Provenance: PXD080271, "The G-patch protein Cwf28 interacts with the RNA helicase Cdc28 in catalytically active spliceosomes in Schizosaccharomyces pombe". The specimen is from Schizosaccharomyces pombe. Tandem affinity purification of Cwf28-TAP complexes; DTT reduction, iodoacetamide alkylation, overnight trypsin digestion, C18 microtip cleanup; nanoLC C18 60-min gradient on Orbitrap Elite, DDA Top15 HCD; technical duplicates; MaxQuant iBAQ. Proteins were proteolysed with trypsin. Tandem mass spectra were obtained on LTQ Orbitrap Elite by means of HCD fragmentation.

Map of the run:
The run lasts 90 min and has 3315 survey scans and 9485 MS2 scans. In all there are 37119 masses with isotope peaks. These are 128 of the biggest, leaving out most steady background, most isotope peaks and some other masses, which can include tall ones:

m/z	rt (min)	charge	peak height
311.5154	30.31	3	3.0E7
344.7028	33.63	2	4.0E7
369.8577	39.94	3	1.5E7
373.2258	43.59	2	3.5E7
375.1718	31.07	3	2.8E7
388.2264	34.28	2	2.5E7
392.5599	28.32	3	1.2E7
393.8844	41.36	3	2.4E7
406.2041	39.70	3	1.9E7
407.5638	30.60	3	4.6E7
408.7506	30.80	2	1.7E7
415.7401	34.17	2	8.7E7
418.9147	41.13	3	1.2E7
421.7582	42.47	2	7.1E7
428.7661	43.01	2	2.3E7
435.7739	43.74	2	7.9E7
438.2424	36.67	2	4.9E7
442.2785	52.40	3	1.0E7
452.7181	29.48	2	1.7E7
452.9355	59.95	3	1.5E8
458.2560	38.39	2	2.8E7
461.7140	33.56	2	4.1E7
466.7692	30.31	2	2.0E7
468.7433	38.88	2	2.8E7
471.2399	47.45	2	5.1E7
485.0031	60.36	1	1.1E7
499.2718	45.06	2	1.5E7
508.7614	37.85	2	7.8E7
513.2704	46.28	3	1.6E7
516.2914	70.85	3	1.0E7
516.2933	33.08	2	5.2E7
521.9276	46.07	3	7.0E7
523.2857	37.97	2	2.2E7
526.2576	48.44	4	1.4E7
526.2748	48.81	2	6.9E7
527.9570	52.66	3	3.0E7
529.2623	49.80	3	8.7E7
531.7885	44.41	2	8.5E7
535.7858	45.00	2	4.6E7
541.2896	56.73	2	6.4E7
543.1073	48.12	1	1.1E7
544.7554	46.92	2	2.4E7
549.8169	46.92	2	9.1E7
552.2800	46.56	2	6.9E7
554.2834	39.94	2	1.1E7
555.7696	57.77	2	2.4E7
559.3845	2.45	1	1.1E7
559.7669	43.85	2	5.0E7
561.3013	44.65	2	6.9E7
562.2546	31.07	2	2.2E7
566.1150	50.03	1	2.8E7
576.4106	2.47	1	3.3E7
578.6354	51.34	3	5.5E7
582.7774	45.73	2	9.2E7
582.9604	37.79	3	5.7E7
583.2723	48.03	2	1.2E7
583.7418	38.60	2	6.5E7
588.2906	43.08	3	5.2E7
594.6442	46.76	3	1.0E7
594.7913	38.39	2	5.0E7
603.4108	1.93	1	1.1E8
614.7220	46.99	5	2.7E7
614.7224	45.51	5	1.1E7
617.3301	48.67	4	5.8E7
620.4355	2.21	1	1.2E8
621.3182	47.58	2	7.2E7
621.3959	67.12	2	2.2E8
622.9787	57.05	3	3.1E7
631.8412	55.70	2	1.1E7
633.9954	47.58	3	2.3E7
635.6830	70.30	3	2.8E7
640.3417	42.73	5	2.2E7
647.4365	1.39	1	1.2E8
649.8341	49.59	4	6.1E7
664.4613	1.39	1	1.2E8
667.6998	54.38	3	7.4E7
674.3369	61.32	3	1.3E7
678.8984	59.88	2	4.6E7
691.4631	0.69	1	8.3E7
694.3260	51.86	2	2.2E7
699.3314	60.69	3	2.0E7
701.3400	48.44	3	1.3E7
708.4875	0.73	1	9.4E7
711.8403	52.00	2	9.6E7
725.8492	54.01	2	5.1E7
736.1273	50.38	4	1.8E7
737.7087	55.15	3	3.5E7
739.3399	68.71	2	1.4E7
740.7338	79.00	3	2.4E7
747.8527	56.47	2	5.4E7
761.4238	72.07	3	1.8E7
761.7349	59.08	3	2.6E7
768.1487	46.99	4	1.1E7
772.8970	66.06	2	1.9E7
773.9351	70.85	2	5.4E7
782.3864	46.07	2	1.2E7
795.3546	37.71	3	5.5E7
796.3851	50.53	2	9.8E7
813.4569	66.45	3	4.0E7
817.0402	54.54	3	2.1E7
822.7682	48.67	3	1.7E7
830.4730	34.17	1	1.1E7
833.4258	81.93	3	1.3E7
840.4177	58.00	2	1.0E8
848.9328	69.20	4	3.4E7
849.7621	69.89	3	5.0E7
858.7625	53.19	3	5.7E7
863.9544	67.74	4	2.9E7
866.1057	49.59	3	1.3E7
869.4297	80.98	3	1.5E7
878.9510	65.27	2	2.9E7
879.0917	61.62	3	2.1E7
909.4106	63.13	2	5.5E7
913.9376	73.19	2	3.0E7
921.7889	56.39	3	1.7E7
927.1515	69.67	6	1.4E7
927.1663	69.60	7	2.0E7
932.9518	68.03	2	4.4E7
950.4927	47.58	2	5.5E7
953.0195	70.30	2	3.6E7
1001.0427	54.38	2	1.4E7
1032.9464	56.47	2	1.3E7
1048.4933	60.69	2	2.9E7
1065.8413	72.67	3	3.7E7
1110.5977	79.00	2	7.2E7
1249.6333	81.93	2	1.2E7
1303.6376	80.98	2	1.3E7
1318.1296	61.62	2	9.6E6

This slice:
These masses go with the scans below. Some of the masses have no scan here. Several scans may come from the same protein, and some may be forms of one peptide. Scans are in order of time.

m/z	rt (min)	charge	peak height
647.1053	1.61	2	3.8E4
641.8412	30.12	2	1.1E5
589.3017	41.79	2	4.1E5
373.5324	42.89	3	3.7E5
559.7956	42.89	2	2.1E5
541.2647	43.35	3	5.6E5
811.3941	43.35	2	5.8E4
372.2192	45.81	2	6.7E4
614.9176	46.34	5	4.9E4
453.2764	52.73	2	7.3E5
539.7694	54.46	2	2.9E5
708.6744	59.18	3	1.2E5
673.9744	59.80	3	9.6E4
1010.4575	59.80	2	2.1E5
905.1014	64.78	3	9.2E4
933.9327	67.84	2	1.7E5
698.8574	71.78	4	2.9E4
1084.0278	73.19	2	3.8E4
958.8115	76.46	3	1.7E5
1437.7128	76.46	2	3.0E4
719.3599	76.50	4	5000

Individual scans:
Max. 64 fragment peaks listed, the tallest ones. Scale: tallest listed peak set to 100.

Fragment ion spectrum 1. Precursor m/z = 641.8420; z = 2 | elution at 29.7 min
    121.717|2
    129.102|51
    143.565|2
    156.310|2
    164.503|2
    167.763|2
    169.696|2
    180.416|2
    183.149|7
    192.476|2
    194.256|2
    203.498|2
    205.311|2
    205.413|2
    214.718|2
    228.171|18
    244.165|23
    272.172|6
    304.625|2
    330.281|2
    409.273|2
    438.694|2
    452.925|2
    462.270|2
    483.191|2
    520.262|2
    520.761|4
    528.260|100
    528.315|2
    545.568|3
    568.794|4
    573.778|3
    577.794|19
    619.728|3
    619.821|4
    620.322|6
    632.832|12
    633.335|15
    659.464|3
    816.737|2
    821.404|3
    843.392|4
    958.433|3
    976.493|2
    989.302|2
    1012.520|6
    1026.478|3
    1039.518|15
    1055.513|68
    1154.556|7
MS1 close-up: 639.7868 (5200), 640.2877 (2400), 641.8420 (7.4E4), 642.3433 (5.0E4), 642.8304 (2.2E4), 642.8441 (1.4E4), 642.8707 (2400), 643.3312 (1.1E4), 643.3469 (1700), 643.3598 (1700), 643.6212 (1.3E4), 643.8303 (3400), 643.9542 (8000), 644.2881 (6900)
Labelled peaks: nothing assigned
Best candidate: unassigned

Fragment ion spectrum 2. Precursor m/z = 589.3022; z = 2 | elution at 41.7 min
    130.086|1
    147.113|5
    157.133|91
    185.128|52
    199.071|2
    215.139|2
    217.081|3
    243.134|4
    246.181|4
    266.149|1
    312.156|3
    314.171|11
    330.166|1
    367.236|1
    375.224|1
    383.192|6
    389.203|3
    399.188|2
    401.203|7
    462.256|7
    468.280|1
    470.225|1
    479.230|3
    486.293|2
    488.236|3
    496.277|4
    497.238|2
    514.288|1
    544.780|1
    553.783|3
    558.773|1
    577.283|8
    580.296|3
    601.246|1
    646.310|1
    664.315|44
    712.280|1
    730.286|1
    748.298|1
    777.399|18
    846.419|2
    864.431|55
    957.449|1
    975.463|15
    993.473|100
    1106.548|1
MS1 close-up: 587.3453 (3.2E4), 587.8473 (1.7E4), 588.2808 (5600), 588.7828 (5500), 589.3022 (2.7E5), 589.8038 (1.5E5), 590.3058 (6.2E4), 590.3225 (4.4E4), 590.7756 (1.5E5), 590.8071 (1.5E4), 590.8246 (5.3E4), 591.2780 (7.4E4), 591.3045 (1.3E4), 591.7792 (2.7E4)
Labelled peaks:
- 147.113: y1
- 246.181: y2
- 375.224: y3
- 462.256: y4
- 577.283: y5
- 664.315: y6
- 777.399: y7
- 389.203: y7++
- 864.431: y8
- 993.473: y9
- 497.238: y9++
- 1106.548: y10
- 553.783: y10++
- 185.128: b2
- 314.171: b3
- 401.203: b4
- 514.288: b5
- 130.086: y1-NH3
- 646.310: y6-H2O
- 846.419: y8-H2O
- 975.463: y9-H2O
- 488.236: y9-H2O++
- 544.780: y10-H2O++
- 383.192: b4-H2O
- 496.277: b5-H2O
- 157.133: a2
- 486.293: a5
- 580.296: prec-H2O++
- 199.071: int ES-H2O
- 215.139: int IE-CO
- 217.081: int ES
- 243.134: int IE
- 312.156: int IES-H2O
- 330.166: int IES
Best candidate: AIESLSDSEVK
Match confidence: secure
Other candidates: none close

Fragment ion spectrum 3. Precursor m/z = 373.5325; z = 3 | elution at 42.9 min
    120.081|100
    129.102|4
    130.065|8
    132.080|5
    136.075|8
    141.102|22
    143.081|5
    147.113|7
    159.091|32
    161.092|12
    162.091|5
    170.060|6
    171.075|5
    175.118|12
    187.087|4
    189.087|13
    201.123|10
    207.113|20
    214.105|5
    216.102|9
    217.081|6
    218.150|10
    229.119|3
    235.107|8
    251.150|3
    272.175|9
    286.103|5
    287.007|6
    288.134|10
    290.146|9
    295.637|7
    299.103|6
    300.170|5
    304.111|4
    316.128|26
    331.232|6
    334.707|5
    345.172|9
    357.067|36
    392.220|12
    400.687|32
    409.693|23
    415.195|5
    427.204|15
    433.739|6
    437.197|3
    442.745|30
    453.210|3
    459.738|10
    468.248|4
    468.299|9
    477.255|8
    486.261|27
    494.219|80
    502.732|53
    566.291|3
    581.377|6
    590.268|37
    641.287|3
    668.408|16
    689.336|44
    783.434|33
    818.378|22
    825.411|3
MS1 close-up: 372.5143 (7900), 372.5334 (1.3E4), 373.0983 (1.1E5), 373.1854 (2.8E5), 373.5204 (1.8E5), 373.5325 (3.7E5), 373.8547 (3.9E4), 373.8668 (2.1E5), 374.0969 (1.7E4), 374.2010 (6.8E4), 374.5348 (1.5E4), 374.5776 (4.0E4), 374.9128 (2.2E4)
Labelled peaks:
- 147.113: y1
- 218.150: y2
- 331.232: y3
- 581.377: y5
- 668.408: y6
- 334.707: y6++
- 783.434: y7
- 392.220: y7++
- 442.745: y8++
- 486.261: y9++
- 235.107: b2
- 129.102: y1-H2O
- 201.123: y2-NH3
- 433.739: y8-H2O++
- 477.255: y9-H2O++
- 207.113: a2
- 453.210: int DSLH
- 120.081: Imm-F
Best candidate: FSTDSLHIAK
Match confidence: secure
Other candidates: none close

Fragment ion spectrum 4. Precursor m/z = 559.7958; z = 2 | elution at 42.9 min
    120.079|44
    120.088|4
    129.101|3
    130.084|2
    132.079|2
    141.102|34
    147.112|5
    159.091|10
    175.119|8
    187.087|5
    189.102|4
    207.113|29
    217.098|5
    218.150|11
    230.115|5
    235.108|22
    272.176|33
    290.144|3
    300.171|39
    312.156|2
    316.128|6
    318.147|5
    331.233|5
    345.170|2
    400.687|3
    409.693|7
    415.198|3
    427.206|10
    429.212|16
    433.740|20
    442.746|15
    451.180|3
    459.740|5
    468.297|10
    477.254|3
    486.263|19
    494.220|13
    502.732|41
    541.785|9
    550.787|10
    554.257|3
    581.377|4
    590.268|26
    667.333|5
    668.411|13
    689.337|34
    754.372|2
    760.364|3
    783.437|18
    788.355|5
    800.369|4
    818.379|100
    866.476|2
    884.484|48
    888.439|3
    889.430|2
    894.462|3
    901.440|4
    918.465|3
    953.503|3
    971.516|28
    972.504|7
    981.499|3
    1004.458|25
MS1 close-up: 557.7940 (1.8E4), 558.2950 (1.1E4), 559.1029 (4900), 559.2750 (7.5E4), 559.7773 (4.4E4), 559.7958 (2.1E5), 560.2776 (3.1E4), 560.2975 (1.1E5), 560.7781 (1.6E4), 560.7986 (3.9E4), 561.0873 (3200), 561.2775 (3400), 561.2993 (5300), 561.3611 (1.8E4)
Same neutral mass as scan 3, in a different charge state and at about the same time. Shared peaks include that scan's y1, y2, y3, y5, y6, y7, y8++ and y9++.
Labelled peaks:
- 147.112: y1
- 218.150: y2
- 331.233: y3
- 468.297: y4
- 581.377: y5
- 668.411: y6
- 783.437: y7
- 884.484: y8
- 442.746: y8++
- 971.516: y9
- 486.263: y9++
- 235.108: b2
- 451.180: b4
- 788.355: b7
- 901.440: b8
- 129.101: y1-H2O
- 130.084: y1-NH3
- 866.476: y8-H2O
- 433.740: y8-H2O++
- 953.503: y9-H2O
- 477.254: y9-H2O++
- 217.098: b2-H2O
- 318.147: b3-H2O
- 207.113: a2
- 760.364: a7
- 550.787: prec-H2O++
- 120.079: Imm-F
Best candidate: FSTDSLHIAK
Match confidence: secure
Other candidates: none close

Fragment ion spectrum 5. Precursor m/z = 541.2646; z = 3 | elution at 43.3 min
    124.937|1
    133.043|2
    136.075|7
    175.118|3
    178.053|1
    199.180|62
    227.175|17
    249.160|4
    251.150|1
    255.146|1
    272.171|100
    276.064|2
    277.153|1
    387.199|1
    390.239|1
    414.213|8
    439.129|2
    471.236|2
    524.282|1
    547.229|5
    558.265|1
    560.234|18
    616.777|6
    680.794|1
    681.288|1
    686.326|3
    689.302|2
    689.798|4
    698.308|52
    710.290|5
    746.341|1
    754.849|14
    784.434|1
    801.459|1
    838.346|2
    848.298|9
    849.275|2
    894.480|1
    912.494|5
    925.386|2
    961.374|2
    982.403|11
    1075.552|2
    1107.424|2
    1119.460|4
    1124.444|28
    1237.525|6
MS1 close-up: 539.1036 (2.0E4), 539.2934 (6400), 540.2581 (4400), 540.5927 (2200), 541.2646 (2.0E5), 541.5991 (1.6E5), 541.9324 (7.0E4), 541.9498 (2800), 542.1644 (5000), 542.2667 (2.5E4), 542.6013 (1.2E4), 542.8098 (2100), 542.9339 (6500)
Labelled peaks:
- 175.118: y1
- 272.171: y2
- 387.199: y3
- 547.229: y4
- 710.290: y5
- 838.346: y6
- 925.386: y7
- 982.403: y8
- 1119.460: y9
- 560.234: y9++
- 616.777: y10++
- 698.308: y11++
- 754.849: y12++
- 227.175: b2
- 390.239: b3
- 784.434: b7
- 912.494: b8
- 1075.552: b9
- 255.146: y2-NH3
- 689.302: y11-H2O++
- 689.798: y11-NH3++
- 746.341: y12-NH3++
- 894.480: b8-H2O
- 199.180: a2
- 249.160: int IY-CO
- 251.150: int IH
- 276.064: int C[+57.0215]D
- 277.153: int IY
- 414.213: int YIH
- 439.129: int YC[+57.0215]D
- 471.236: int YIHG
- 133.043: Imm-C(cam)
- 136.075: Imm-Y
Best candidate: LIYIHGSQYC[+57.0215]DPR
Match confidence: secure
Other candidates: none close

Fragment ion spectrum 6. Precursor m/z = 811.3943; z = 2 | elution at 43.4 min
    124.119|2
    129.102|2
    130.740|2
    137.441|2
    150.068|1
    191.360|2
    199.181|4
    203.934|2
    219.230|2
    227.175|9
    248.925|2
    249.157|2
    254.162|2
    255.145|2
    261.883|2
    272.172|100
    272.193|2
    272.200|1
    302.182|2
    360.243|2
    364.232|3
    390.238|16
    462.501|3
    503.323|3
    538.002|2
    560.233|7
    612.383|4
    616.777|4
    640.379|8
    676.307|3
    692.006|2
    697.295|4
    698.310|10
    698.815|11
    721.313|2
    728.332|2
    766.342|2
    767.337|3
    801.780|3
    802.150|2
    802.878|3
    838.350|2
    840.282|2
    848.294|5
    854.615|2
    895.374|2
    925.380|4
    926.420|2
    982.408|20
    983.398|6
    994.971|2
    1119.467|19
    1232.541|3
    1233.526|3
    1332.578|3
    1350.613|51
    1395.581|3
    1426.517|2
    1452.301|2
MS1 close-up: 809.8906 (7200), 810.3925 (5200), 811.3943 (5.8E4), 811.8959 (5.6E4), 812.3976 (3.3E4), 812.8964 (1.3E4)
Same neutral mass as scan 5, at another charge and at about the same time. Recurring here: that scan's y2, y6, y7, y8, y9, y9++, y10++ and y11++.
Labelled peaks:
- 272.172: y2
- 838.350: y6
- 925.380: y7
- 982.408: y8
- 1119.467: y9
- 560.233: y9++
- 1232.541: y10
- 616.777: y10++
- 698.310: y11++
- 227.175: b2
- 390.238: b3
- 503.323: b4
- 640.379: b5
- 1350.613: b11
- 254.162: y2-H2O
- 255.145: y2-NH3
- 199.181: a2
- 612.383: a5
- 802.878: prec-NH3++
- 698.815: y11++ isotope
Best candidate: LIYIHGSQYC[+57.0215]DPR
Match confidence: secure
Other candidates: none close

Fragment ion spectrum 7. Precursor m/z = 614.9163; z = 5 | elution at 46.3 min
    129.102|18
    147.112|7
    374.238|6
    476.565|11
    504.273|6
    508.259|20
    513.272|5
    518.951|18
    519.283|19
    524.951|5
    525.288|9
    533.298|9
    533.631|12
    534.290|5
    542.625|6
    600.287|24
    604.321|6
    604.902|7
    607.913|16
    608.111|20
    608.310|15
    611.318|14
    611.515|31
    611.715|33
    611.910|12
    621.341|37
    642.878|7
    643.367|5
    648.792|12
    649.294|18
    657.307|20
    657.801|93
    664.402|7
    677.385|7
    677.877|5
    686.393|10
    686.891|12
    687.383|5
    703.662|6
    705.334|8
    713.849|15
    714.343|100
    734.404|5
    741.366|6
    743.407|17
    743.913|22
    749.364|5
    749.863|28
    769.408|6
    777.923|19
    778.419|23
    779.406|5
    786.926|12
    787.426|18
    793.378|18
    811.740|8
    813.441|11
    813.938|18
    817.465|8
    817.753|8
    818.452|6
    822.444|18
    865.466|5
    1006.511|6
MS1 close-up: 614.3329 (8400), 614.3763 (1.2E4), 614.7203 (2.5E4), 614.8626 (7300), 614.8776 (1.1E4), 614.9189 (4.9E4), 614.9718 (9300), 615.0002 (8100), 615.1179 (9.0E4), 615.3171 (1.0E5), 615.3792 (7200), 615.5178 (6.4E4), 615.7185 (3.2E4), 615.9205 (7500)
Labelled peaks: nothing assigned
Best candidate: not identified

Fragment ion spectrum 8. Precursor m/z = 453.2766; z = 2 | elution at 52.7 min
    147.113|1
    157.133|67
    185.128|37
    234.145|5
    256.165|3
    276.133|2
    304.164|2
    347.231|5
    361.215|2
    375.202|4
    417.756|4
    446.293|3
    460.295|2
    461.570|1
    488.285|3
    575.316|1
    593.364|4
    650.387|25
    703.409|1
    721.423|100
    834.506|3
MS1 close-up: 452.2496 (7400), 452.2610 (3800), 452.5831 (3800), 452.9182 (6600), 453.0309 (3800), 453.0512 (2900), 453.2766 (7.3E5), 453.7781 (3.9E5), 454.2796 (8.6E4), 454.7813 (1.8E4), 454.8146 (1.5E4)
Labelled peaks:
- 147.113: y1
- 234.145: y2
- 347.231: y3
- 446.293: y4
- 593.364: y5
- 650.387: y6
- 721.423: y7
- 361.215: y7++
- 834.506: y8
- 417.756: y8++
- 185.128: b2
- 256.165: b3
- 703.409: y7-H2O
- 157.133: a2
- 276.133: int AGF
- 304.164: int GFV
- 375.202: int AGFV
Best candidate: ALAGFVLSK
Match confidence: secure
Other candidates: none close

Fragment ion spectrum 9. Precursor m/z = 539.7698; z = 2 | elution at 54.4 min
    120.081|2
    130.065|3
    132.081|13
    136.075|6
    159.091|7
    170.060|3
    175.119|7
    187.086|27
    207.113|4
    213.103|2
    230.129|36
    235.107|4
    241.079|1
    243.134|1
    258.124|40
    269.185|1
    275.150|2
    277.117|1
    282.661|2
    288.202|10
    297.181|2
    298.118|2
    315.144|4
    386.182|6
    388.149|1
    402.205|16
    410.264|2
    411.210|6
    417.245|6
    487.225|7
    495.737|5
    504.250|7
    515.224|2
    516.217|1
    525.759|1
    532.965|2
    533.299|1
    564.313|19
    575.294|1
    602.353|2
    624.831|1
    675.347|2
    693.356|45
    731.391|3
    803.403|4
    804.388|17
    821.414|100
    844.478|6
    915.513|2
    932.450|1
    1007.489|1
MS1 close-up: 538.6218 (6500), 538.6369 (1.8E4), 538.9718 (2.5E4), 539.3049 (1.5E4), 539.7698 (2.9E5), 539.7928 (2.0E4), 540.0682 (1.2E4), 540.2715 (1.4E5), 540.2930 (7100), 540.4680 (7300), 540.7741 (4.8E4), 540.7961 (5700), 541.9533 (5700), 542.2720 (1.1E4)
Labelled peaks:
- 175.119: y1
- 288.202: y2
- 417.245: y3
- 564.313: y4
- 282.661: y4++
- 693.356: y5
- 821.414: y6
- 411.210: y6++
- 1007.489: y7
- 504.250: y7++
- 258.124: b2
- 386.182: b3
- 515.224: b4
- 675.347: y5-H2O
- 803.403: y6-H2O
- 804.388: y6-NH3
- 402.205: y6-H2O++
- 495.737: y7-NH3++
- 230.129: a2
- 243.134: int EI
- 277.117: int EF
- 315.144: int WQ
- 120.081: Imm-F
- 159.091: Imm-W
Best candidate: AWQEFEIR
Match confidence: secure
Other candidates: none close
Probable co-eluting peptide: YALELDNLK, 2+, precursor 539.79. Ions: b2 235.107, y5 602.353, y6 731.391, y7 844.478, y8 915.513

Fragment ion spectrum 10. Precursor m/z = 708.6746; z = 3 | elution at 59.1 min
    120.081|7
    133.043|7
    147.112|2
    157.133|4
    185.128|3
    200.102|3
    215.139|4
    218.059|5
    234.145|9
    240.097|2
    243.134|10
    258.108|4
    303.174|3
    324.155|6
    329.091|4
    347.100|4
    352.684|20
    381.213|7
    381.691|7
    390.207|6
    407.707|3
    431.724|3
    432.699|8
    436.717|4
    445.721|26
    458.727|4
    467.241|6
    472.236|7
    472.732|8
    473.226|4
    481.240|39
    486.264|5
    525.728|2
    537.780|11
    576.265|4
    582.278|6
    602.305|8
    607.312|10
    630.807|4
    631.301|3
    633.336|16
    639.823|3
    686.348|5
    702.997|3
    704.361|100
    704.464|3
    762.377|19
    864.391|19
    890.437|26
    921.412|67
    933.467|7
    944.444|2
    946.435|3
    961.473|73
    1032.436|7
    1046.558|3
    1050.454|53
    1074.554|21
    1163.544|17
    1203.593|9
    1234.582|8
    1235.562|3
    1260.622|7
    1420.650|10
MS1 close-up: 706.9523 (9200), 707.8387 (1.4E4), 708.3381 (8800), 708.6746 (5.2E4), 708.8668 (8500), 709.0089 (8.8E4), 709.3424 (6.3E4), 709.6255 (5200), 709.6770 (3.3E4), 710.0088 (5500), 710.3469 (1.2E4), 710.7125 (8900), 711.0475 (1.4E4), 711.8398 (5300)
Labelled peaks:
- 147.112: y1
- 234.145: y2
- 381.213: y3
- 607.312: y5
- 704.361: y6
- 352.684: y6++
- 864.391: y7
- 432.699: y7++
- 921.412: y8
- 1050.454: y9
- 525.728: y9++
- 1163.544: y10
- 582.278: y10++
- 1234.582: y11
- 486.264: b4
- 633.336: b5
- 762.377: b6
- 381.691: b6++
- 890.437: b7
- 445.721: b7++
- 961.473: b8
- 481.240: b8++
- 1074.554: b9
- 537.780: b9++
- 1203.593: b10
- 602.305: b10++
- 1260.622: b11
- 630.807: b11++
- 1420.650: b12
- 686.348: y6-H2O
- 1032.436: y9-H2O
- 436.717: b7-H2O++
- 944.444: b8-NH3
- 472.236: b8-H2O++
- 472.732: b8-NH3++
- 1046.558: a9
- 702.997: prec-NH3+++
- 157.133: int AL-CO
- 185.128: int AL
- 200.102: int QA
- 215.139: int LE-CO
- 218.059: int GC[+57.0215]
- 240.097: int EQ-H2O
- 243.134: int LE
- 258.108: int EQ
- 324.155: int PPE
- 329.091: int EGC[+57.0215]-H2O
- 347.100: int EGC[+57.0215]
- 120.081: Imm-F
- 133.043: Imm-C(cam)
Best candidate: TRDLFEQALEGC[+57.0215]PPEFSK
Match confidence: secure
Other candidates: none close

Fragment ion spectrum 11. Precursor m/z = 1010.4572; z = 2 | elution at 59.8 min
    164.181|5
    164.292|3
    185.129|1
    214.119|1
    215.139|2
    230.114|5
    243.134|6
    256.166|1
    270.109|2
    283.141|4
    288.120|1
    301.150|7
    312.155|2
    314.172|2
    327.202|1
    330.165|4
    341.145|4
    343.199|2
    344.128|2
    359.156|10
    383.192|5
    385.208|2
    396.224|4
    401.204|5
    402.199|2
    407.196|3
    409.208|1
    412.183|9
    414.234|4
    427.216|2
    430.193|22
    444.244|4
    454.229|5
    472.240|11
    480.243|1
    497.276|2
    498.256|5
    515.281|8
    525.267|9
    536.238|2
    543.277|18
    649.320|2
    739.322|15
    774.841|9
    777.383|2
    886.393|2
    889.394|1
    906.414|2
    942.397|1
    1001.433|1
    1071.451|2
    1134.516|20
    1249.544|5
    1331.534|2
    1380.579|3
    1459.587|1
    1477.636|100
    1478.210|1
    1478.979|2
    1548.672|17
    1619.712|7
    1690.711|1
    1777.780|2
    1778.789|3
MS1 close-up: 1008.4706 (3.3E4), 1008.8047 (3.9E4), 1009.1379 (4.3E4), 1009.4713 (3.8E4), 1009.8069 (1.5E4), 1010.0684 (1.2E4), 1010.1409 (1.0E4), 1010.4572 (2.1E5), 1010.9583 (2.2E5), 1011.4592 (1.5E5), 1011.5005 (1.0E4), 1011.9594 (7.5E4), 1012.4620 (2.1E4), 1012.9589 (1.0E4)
Labelled peaks:
- 407.196: y3
- 536.238: y4
- 649.320: y5
- 777.383: y6
- 1134.516: y9
- 1249.544: y10
- 1380.579: y11
- 1477.636: y12
- 739.322: y12++
- 1548.672: y13
- 774.841: y13++
- 1619.712: y14
- 1777.780: y16
- 889.394: y16++
- 243.134: b2
- 330.165: b3
- 401.204: b4
- 472.240: b5
- 543.277: b6
- 886.393: b9
- 312.155: b3-H2O
- 383.192: b4-H2O
- 454.229: b5-H2O
- 525.267: b6-H2O
- 215.139: a2
- 444.244: a5
- 515.281: a6
- 214.119: int AAA
- 230.114: int SAA
- 270.109: int ESA-H2O
- 288.120: int ESA
- 301.150: int SAAA
- 344.128: int PMD
- 359.156: int ESAA
- 1778.789: y16 isotope
Best candidate: IESAAAPMDPMEQLEMEK
Match confidence: secure
Other candidates: none close

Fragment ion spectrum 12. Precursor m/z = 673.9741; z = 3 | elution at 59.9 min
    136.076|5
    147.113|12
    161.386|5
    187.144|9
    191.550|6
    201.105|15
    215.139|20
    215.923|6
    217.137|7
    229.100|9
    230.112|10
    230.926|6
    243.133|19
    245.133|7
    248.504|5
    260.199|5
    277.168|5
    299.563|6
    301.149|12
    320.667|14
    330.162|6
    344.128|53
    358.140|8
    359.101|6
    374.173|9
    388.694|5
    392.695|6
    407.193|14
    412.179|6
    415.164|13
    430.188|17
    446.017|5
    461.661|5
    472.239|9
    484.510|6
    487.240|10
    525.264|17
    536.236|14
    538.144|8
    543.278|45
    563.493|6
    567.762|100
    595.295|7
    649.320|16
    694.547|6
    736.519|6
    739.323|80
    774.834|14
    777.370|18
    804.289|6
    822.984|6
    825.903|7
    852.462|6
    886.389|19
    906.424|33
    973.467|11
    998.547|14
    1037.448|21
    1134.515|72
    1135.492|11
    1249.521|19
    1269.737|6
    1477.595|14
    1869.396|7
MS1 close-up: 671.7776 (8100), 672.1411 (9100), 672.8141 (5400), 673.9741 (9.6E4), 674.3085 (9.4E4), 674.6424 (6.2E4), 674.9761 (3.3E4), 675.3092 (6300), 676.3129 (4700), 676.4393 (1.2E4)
Same neutral mass as scan 11, in a different charge state and at about the same time. Recurring here: scan 11's y3, y4, y5, y6, y9, y10, y12++ and y13++.
Labelled peaks:
- 147.113: y1
- 407.193: y3
- 536.236: y4
- 649.320: y5
- 777.370: y6
- 906.424: y7
- 1037.448: y8
- 1134.515: y9
- 567.762: y9++
- 1249.521: y10
- 739.323: y12++
- 774.834: y13++
- 243.133: b2
- 330.162: b3
- 472.239: b5
- 543.278: b6
- 886.389: b9
- 525.264: b6-H2O
- 215.139: a2
- 201.105: int PM-CO
- 229.100: int PM
- 230.112: int SAA
- 301.149: int SAAA
- 344.128: int PMD
- 358.140: int PME
- 374.173: int LEM
- 415.164: int APMD
Best candidate: IESAAAPMDPMEQLEMEK
Match confidence: secure
Other candidates: none close

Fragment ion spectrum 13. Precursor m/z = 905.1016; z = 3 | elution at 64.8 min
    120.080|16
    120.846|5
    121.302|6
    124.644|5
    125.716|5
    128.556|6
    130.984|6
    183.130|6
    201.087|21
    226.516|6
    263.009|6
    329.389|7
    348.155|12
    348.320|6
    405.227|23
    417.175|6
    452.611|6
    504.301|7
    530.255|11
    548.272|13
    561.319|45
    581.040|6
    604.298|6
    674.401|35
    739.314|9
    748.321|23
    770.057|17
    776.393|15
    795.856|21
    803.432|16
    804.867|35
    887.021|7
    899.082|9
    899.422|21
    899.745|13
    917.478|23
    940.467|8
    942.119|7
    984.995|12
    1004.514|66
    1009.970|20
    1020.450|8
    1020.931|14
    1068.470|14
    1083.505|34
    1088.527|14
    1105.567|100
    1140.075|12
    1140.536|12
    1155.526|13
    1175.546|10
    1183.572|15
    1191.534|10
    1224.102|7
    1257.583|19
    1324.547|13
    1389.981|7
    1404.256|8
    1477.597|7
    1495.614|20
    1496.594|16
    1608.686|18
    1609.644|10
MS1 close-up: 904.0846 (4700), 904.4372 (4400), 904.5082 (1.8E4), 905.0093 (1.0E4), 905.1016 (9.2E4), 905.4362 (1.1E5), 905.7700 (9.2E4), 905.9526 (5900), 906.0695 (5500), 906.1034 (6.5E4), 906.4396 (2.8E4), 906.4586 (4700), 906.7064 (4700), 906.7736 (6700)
Labelled peaks:
- 405.227: y3
- 504.301: y4
- 561.319: y5
- 674.401: y6
- 803.432: y7
- 917.478: y8
- 1004.514: y9
- 1105.567: y10
- 1009.970: y18++
- 1083.505: y19++
- 1140.075: y20++
- 1183.572: y21++
- 201.087: b2
- 348.155: b3
- 548.272: b5
- 748.321: b13++
- 804.867: b14++
- 1020.450: b18++
- 1088.527: y10-NH3
- 417.175: b4-H2O
- 530.255: b5-H2O
- 1191.534: b10-H2O
- 739.314: b13-H2O++
- 795.856: b14-H2O++
- 1068.470: b19-NH3++
- 899.082: prec-H2O+++
- 899.422: prec-NH3+++
- 120.080: Imm-F
Best candidate: EAFSLFDRDQDGNITSNELGVVMR
Match confidence: secure
Other candidates: none close

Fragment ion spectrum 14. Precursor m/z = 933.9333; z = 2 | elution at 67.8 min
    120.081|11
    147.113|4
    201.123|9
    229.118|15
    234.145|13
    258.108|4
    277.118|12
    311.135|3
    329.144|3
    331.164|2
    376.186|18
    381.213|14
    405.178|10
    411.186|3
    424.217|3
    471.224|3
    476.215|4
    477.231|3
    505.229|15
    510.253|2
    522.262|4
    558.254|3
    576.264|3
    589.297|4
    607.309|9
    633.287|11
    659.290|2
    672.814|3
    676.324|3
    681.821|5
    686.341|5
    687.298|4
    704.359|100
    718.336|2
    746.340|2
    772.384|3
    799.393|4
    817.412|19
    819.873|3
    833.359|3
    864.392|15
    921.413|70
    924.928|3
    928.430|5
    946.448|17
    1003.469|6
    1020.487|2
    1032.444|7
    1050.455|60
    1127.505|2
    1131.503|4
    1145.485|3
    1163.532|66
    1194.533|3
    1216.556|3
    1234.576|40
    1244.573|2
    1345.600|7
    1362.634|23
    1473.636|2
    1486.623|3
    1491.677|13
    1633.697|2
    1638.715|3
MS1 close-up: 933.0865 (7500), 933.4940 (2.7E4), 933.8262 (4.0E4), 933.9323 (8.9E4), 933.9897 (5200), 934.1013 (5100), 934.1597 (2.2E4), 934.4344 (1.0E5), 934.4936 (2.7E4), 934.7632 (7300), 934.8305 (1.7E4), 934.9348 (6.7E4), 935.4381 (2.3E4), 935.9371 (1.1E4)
Relative to scan 10, the neutral mass is about 257.15 Da lighter. Recurring here: that scan's y3, y5, y6, y7, y8, y9, y10 and y11. Shifted by that mass: that scan's b4 to 229.118 (b2 here), b5 to 376.186 (b3 here), b6 to 505.229 (b4 here), b7 to 633.287 (b5 here), b9 to 817.412 (b7 here).
Labelled peaks:
- 147.113: y1
- 234.145: y2
- 381.213: y3
- 510.253: y4
- 607.309: y5
- 704.359: y6
- 864.392: y7
- 921.413: y8
- 1050.455: y9
- 1163.532: y10
- 1234.576: y11
- 1362.634: y12
- 681.821: y12++
- 1491.677: y13
- 746.340: y13++
- 819.873: y14++
- 229.118: b2
- 376.186: b3
- 505.229: b4
- 633.287: b5
- 817.412: b7
- 946.448: b8
- 1003.469: b9
- 589.297: y5-H2O
- 1032.444: y9-H2O
- 1216.556: y11-H2O
- 1345.600: y12-NH3
- 672.814: y12-H2O++
- 687.298: b6-NH3
- 799.393: b7-H2O
- 928.430: b8-H2O
- 1145.485: b10-H2O
- 201.123: a2
- 477.231: a4
- 924.928: prec-H2O++
- 258.108: int EQ
- 277.118: int FE
- 311.135: int EQA-H2O
- 329.144: int EQA
- 405.178: int FEQ
- 471.224: int PPEF
- 476.215: int FEQA
- 558.254: int PPEFS
- 120.081: Imm-F
Best candidate: DLFEQALEGC[+57.0215]PPEFSK
Match confidence: secure
Other candidates: none close

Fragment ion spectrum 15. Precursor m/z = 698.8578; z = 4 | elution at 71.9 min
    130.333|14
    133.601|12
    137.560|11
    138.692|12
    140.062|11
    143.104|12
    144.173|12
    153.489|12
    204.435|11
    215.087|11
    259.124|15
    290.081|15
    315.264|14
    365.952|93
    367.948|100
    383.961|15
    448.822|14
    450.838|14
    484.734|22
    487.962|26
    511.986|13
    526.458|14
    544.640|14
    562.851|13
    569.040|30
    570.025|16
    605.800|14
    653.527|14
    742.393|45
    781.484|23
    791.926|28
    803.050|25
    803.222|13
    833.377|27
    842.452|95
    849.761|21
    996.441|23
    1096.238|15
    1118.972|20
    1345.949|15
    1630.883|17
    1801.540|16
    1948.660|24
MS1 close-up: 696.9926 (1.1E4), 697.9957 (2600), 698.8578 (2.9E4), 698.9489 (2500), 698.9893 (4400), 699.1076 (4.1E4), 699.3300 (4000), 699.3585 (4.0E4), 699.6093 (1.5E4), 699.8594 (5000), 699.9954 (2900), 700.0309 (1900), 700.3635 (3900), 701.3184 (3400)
Labelled peaks:
- 742.393: y13++
- 791.926: y14++
- 842.452: y15++
- 833.377: b8
- 996.441: b9
- 605.800: b11++
Best candidate: VFDKDGNGYITVEELTHVLTSLGER
Match confidence: uncertain
Other candidates: none close

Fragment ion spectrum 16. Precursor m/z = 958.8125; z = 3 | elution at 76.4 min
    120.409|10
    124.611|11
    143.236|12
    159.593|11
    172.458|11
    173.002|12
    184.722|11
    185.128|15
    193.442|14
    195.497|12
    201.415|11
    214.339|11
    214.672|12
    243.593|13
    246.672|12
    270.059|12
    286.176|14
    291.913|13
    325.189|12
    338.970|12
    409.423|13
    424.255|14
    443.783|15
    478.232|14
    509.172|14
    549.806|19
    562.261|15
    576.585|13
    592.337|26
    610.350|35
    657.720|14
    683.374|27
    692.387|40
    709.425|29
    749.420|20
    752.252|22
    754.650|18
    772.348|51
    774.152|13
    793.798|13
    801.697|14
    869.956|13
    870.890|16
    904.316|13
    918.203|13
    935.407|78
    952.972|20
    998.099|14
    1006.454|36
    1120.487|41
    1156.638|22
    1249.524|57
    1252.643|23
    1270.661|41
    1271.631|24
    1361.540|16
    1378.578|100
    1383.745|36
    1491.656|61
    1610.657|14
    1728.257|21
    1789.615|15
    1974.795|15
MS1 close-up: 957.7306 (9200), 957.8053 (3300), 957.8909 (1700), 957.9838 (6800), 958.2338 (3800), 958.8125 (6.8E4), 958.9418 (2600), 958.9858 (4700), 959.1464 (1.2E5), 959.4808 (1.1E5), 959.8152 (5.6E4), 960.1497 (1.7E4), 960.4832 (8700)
Labelled peaks:
- 772.348: y6
- 935.407: y7
- 1006.454: y8
- 1120.487: y9
- 1249.524: y10
- 1378.578: y11
- 1491.656: y12
- 185.128: b2
- 286.176: b3
- 610.350: b6
- 709.425: b7
- 1156.638: b11
- 1270.661: b12
- 1383.745: b13
- 478.232: y4-H2O
- 1361.540: y11-NH3
- 592.337: b6-H2O
- 692.387: b7-NH3
- 424.255: int PQVV
Best candidate: IATPQVVVNYANLLEENAYFEDSFK
Match confidence: secure
Other candidates: none close

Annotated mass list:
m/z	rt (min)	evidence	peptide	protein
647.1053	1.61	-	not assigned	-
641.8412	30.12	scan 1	not assigned	-
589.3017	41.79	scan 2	AIESLSDSEVK	cwf3
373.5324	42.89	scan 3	FSTDSLHIAK	cwf3
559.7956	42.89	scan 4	FSTDSLHIAK	cwf3
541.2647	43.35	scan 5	LIYIHGSQYC[+57.0215]DPR	cwf3
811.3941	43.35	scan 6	LIYIHGSQYC[+57.0215]DPR	cwf3
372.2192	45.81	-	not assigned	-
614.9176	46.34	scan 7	not assigned	-
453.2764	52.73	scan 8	ALAGFVLSK	cwf3
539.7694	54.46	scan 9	AWQEFEIR	cwf3
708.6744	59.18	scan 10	TRDLFEQALEGC[+57.0215]PPEFSK	cwf3
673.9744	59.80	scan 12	IESAAAPMDPMEQLEMEK	cwf3
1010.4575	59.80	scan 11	IESAAAPMDPMEQLEMEK	cwf3
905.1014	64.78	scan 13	EAFSLFDRDQDGNITSNELGVVMR	cam1
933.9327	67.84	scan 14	DLFEQALEGC[+57.0215]PPEFSK	cwf3
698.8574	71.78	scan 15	VFDKDGNGYITVEELTHVLTSLGER (uncertain)	cam1, if the peptide is right
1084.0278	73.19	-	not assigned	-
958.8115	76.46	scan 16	IATPQVVVNYANLLEENAYFEDSFK	cwf3
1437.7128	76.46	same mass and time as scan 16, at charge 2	IATPQVVVNYANLLEENAYFEDSFK	cwf3
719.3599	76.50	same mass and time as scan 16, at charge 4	IATPQVVVNYANLLEENAYFEDSFK	cwf3

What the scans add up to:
- Scans 2, 3, 4, 5, 6, 8, 9, 10, 11, 12, 14 and 16: 9 peptides of Pre-mRNA-splicing factor cwf3 (cwf3, Q9P7R9). These scans cover residues 511-535, 572-589, 651-661, 682-694, 702-709, 731-740, 745-762 and 768-776 of its 790 residues.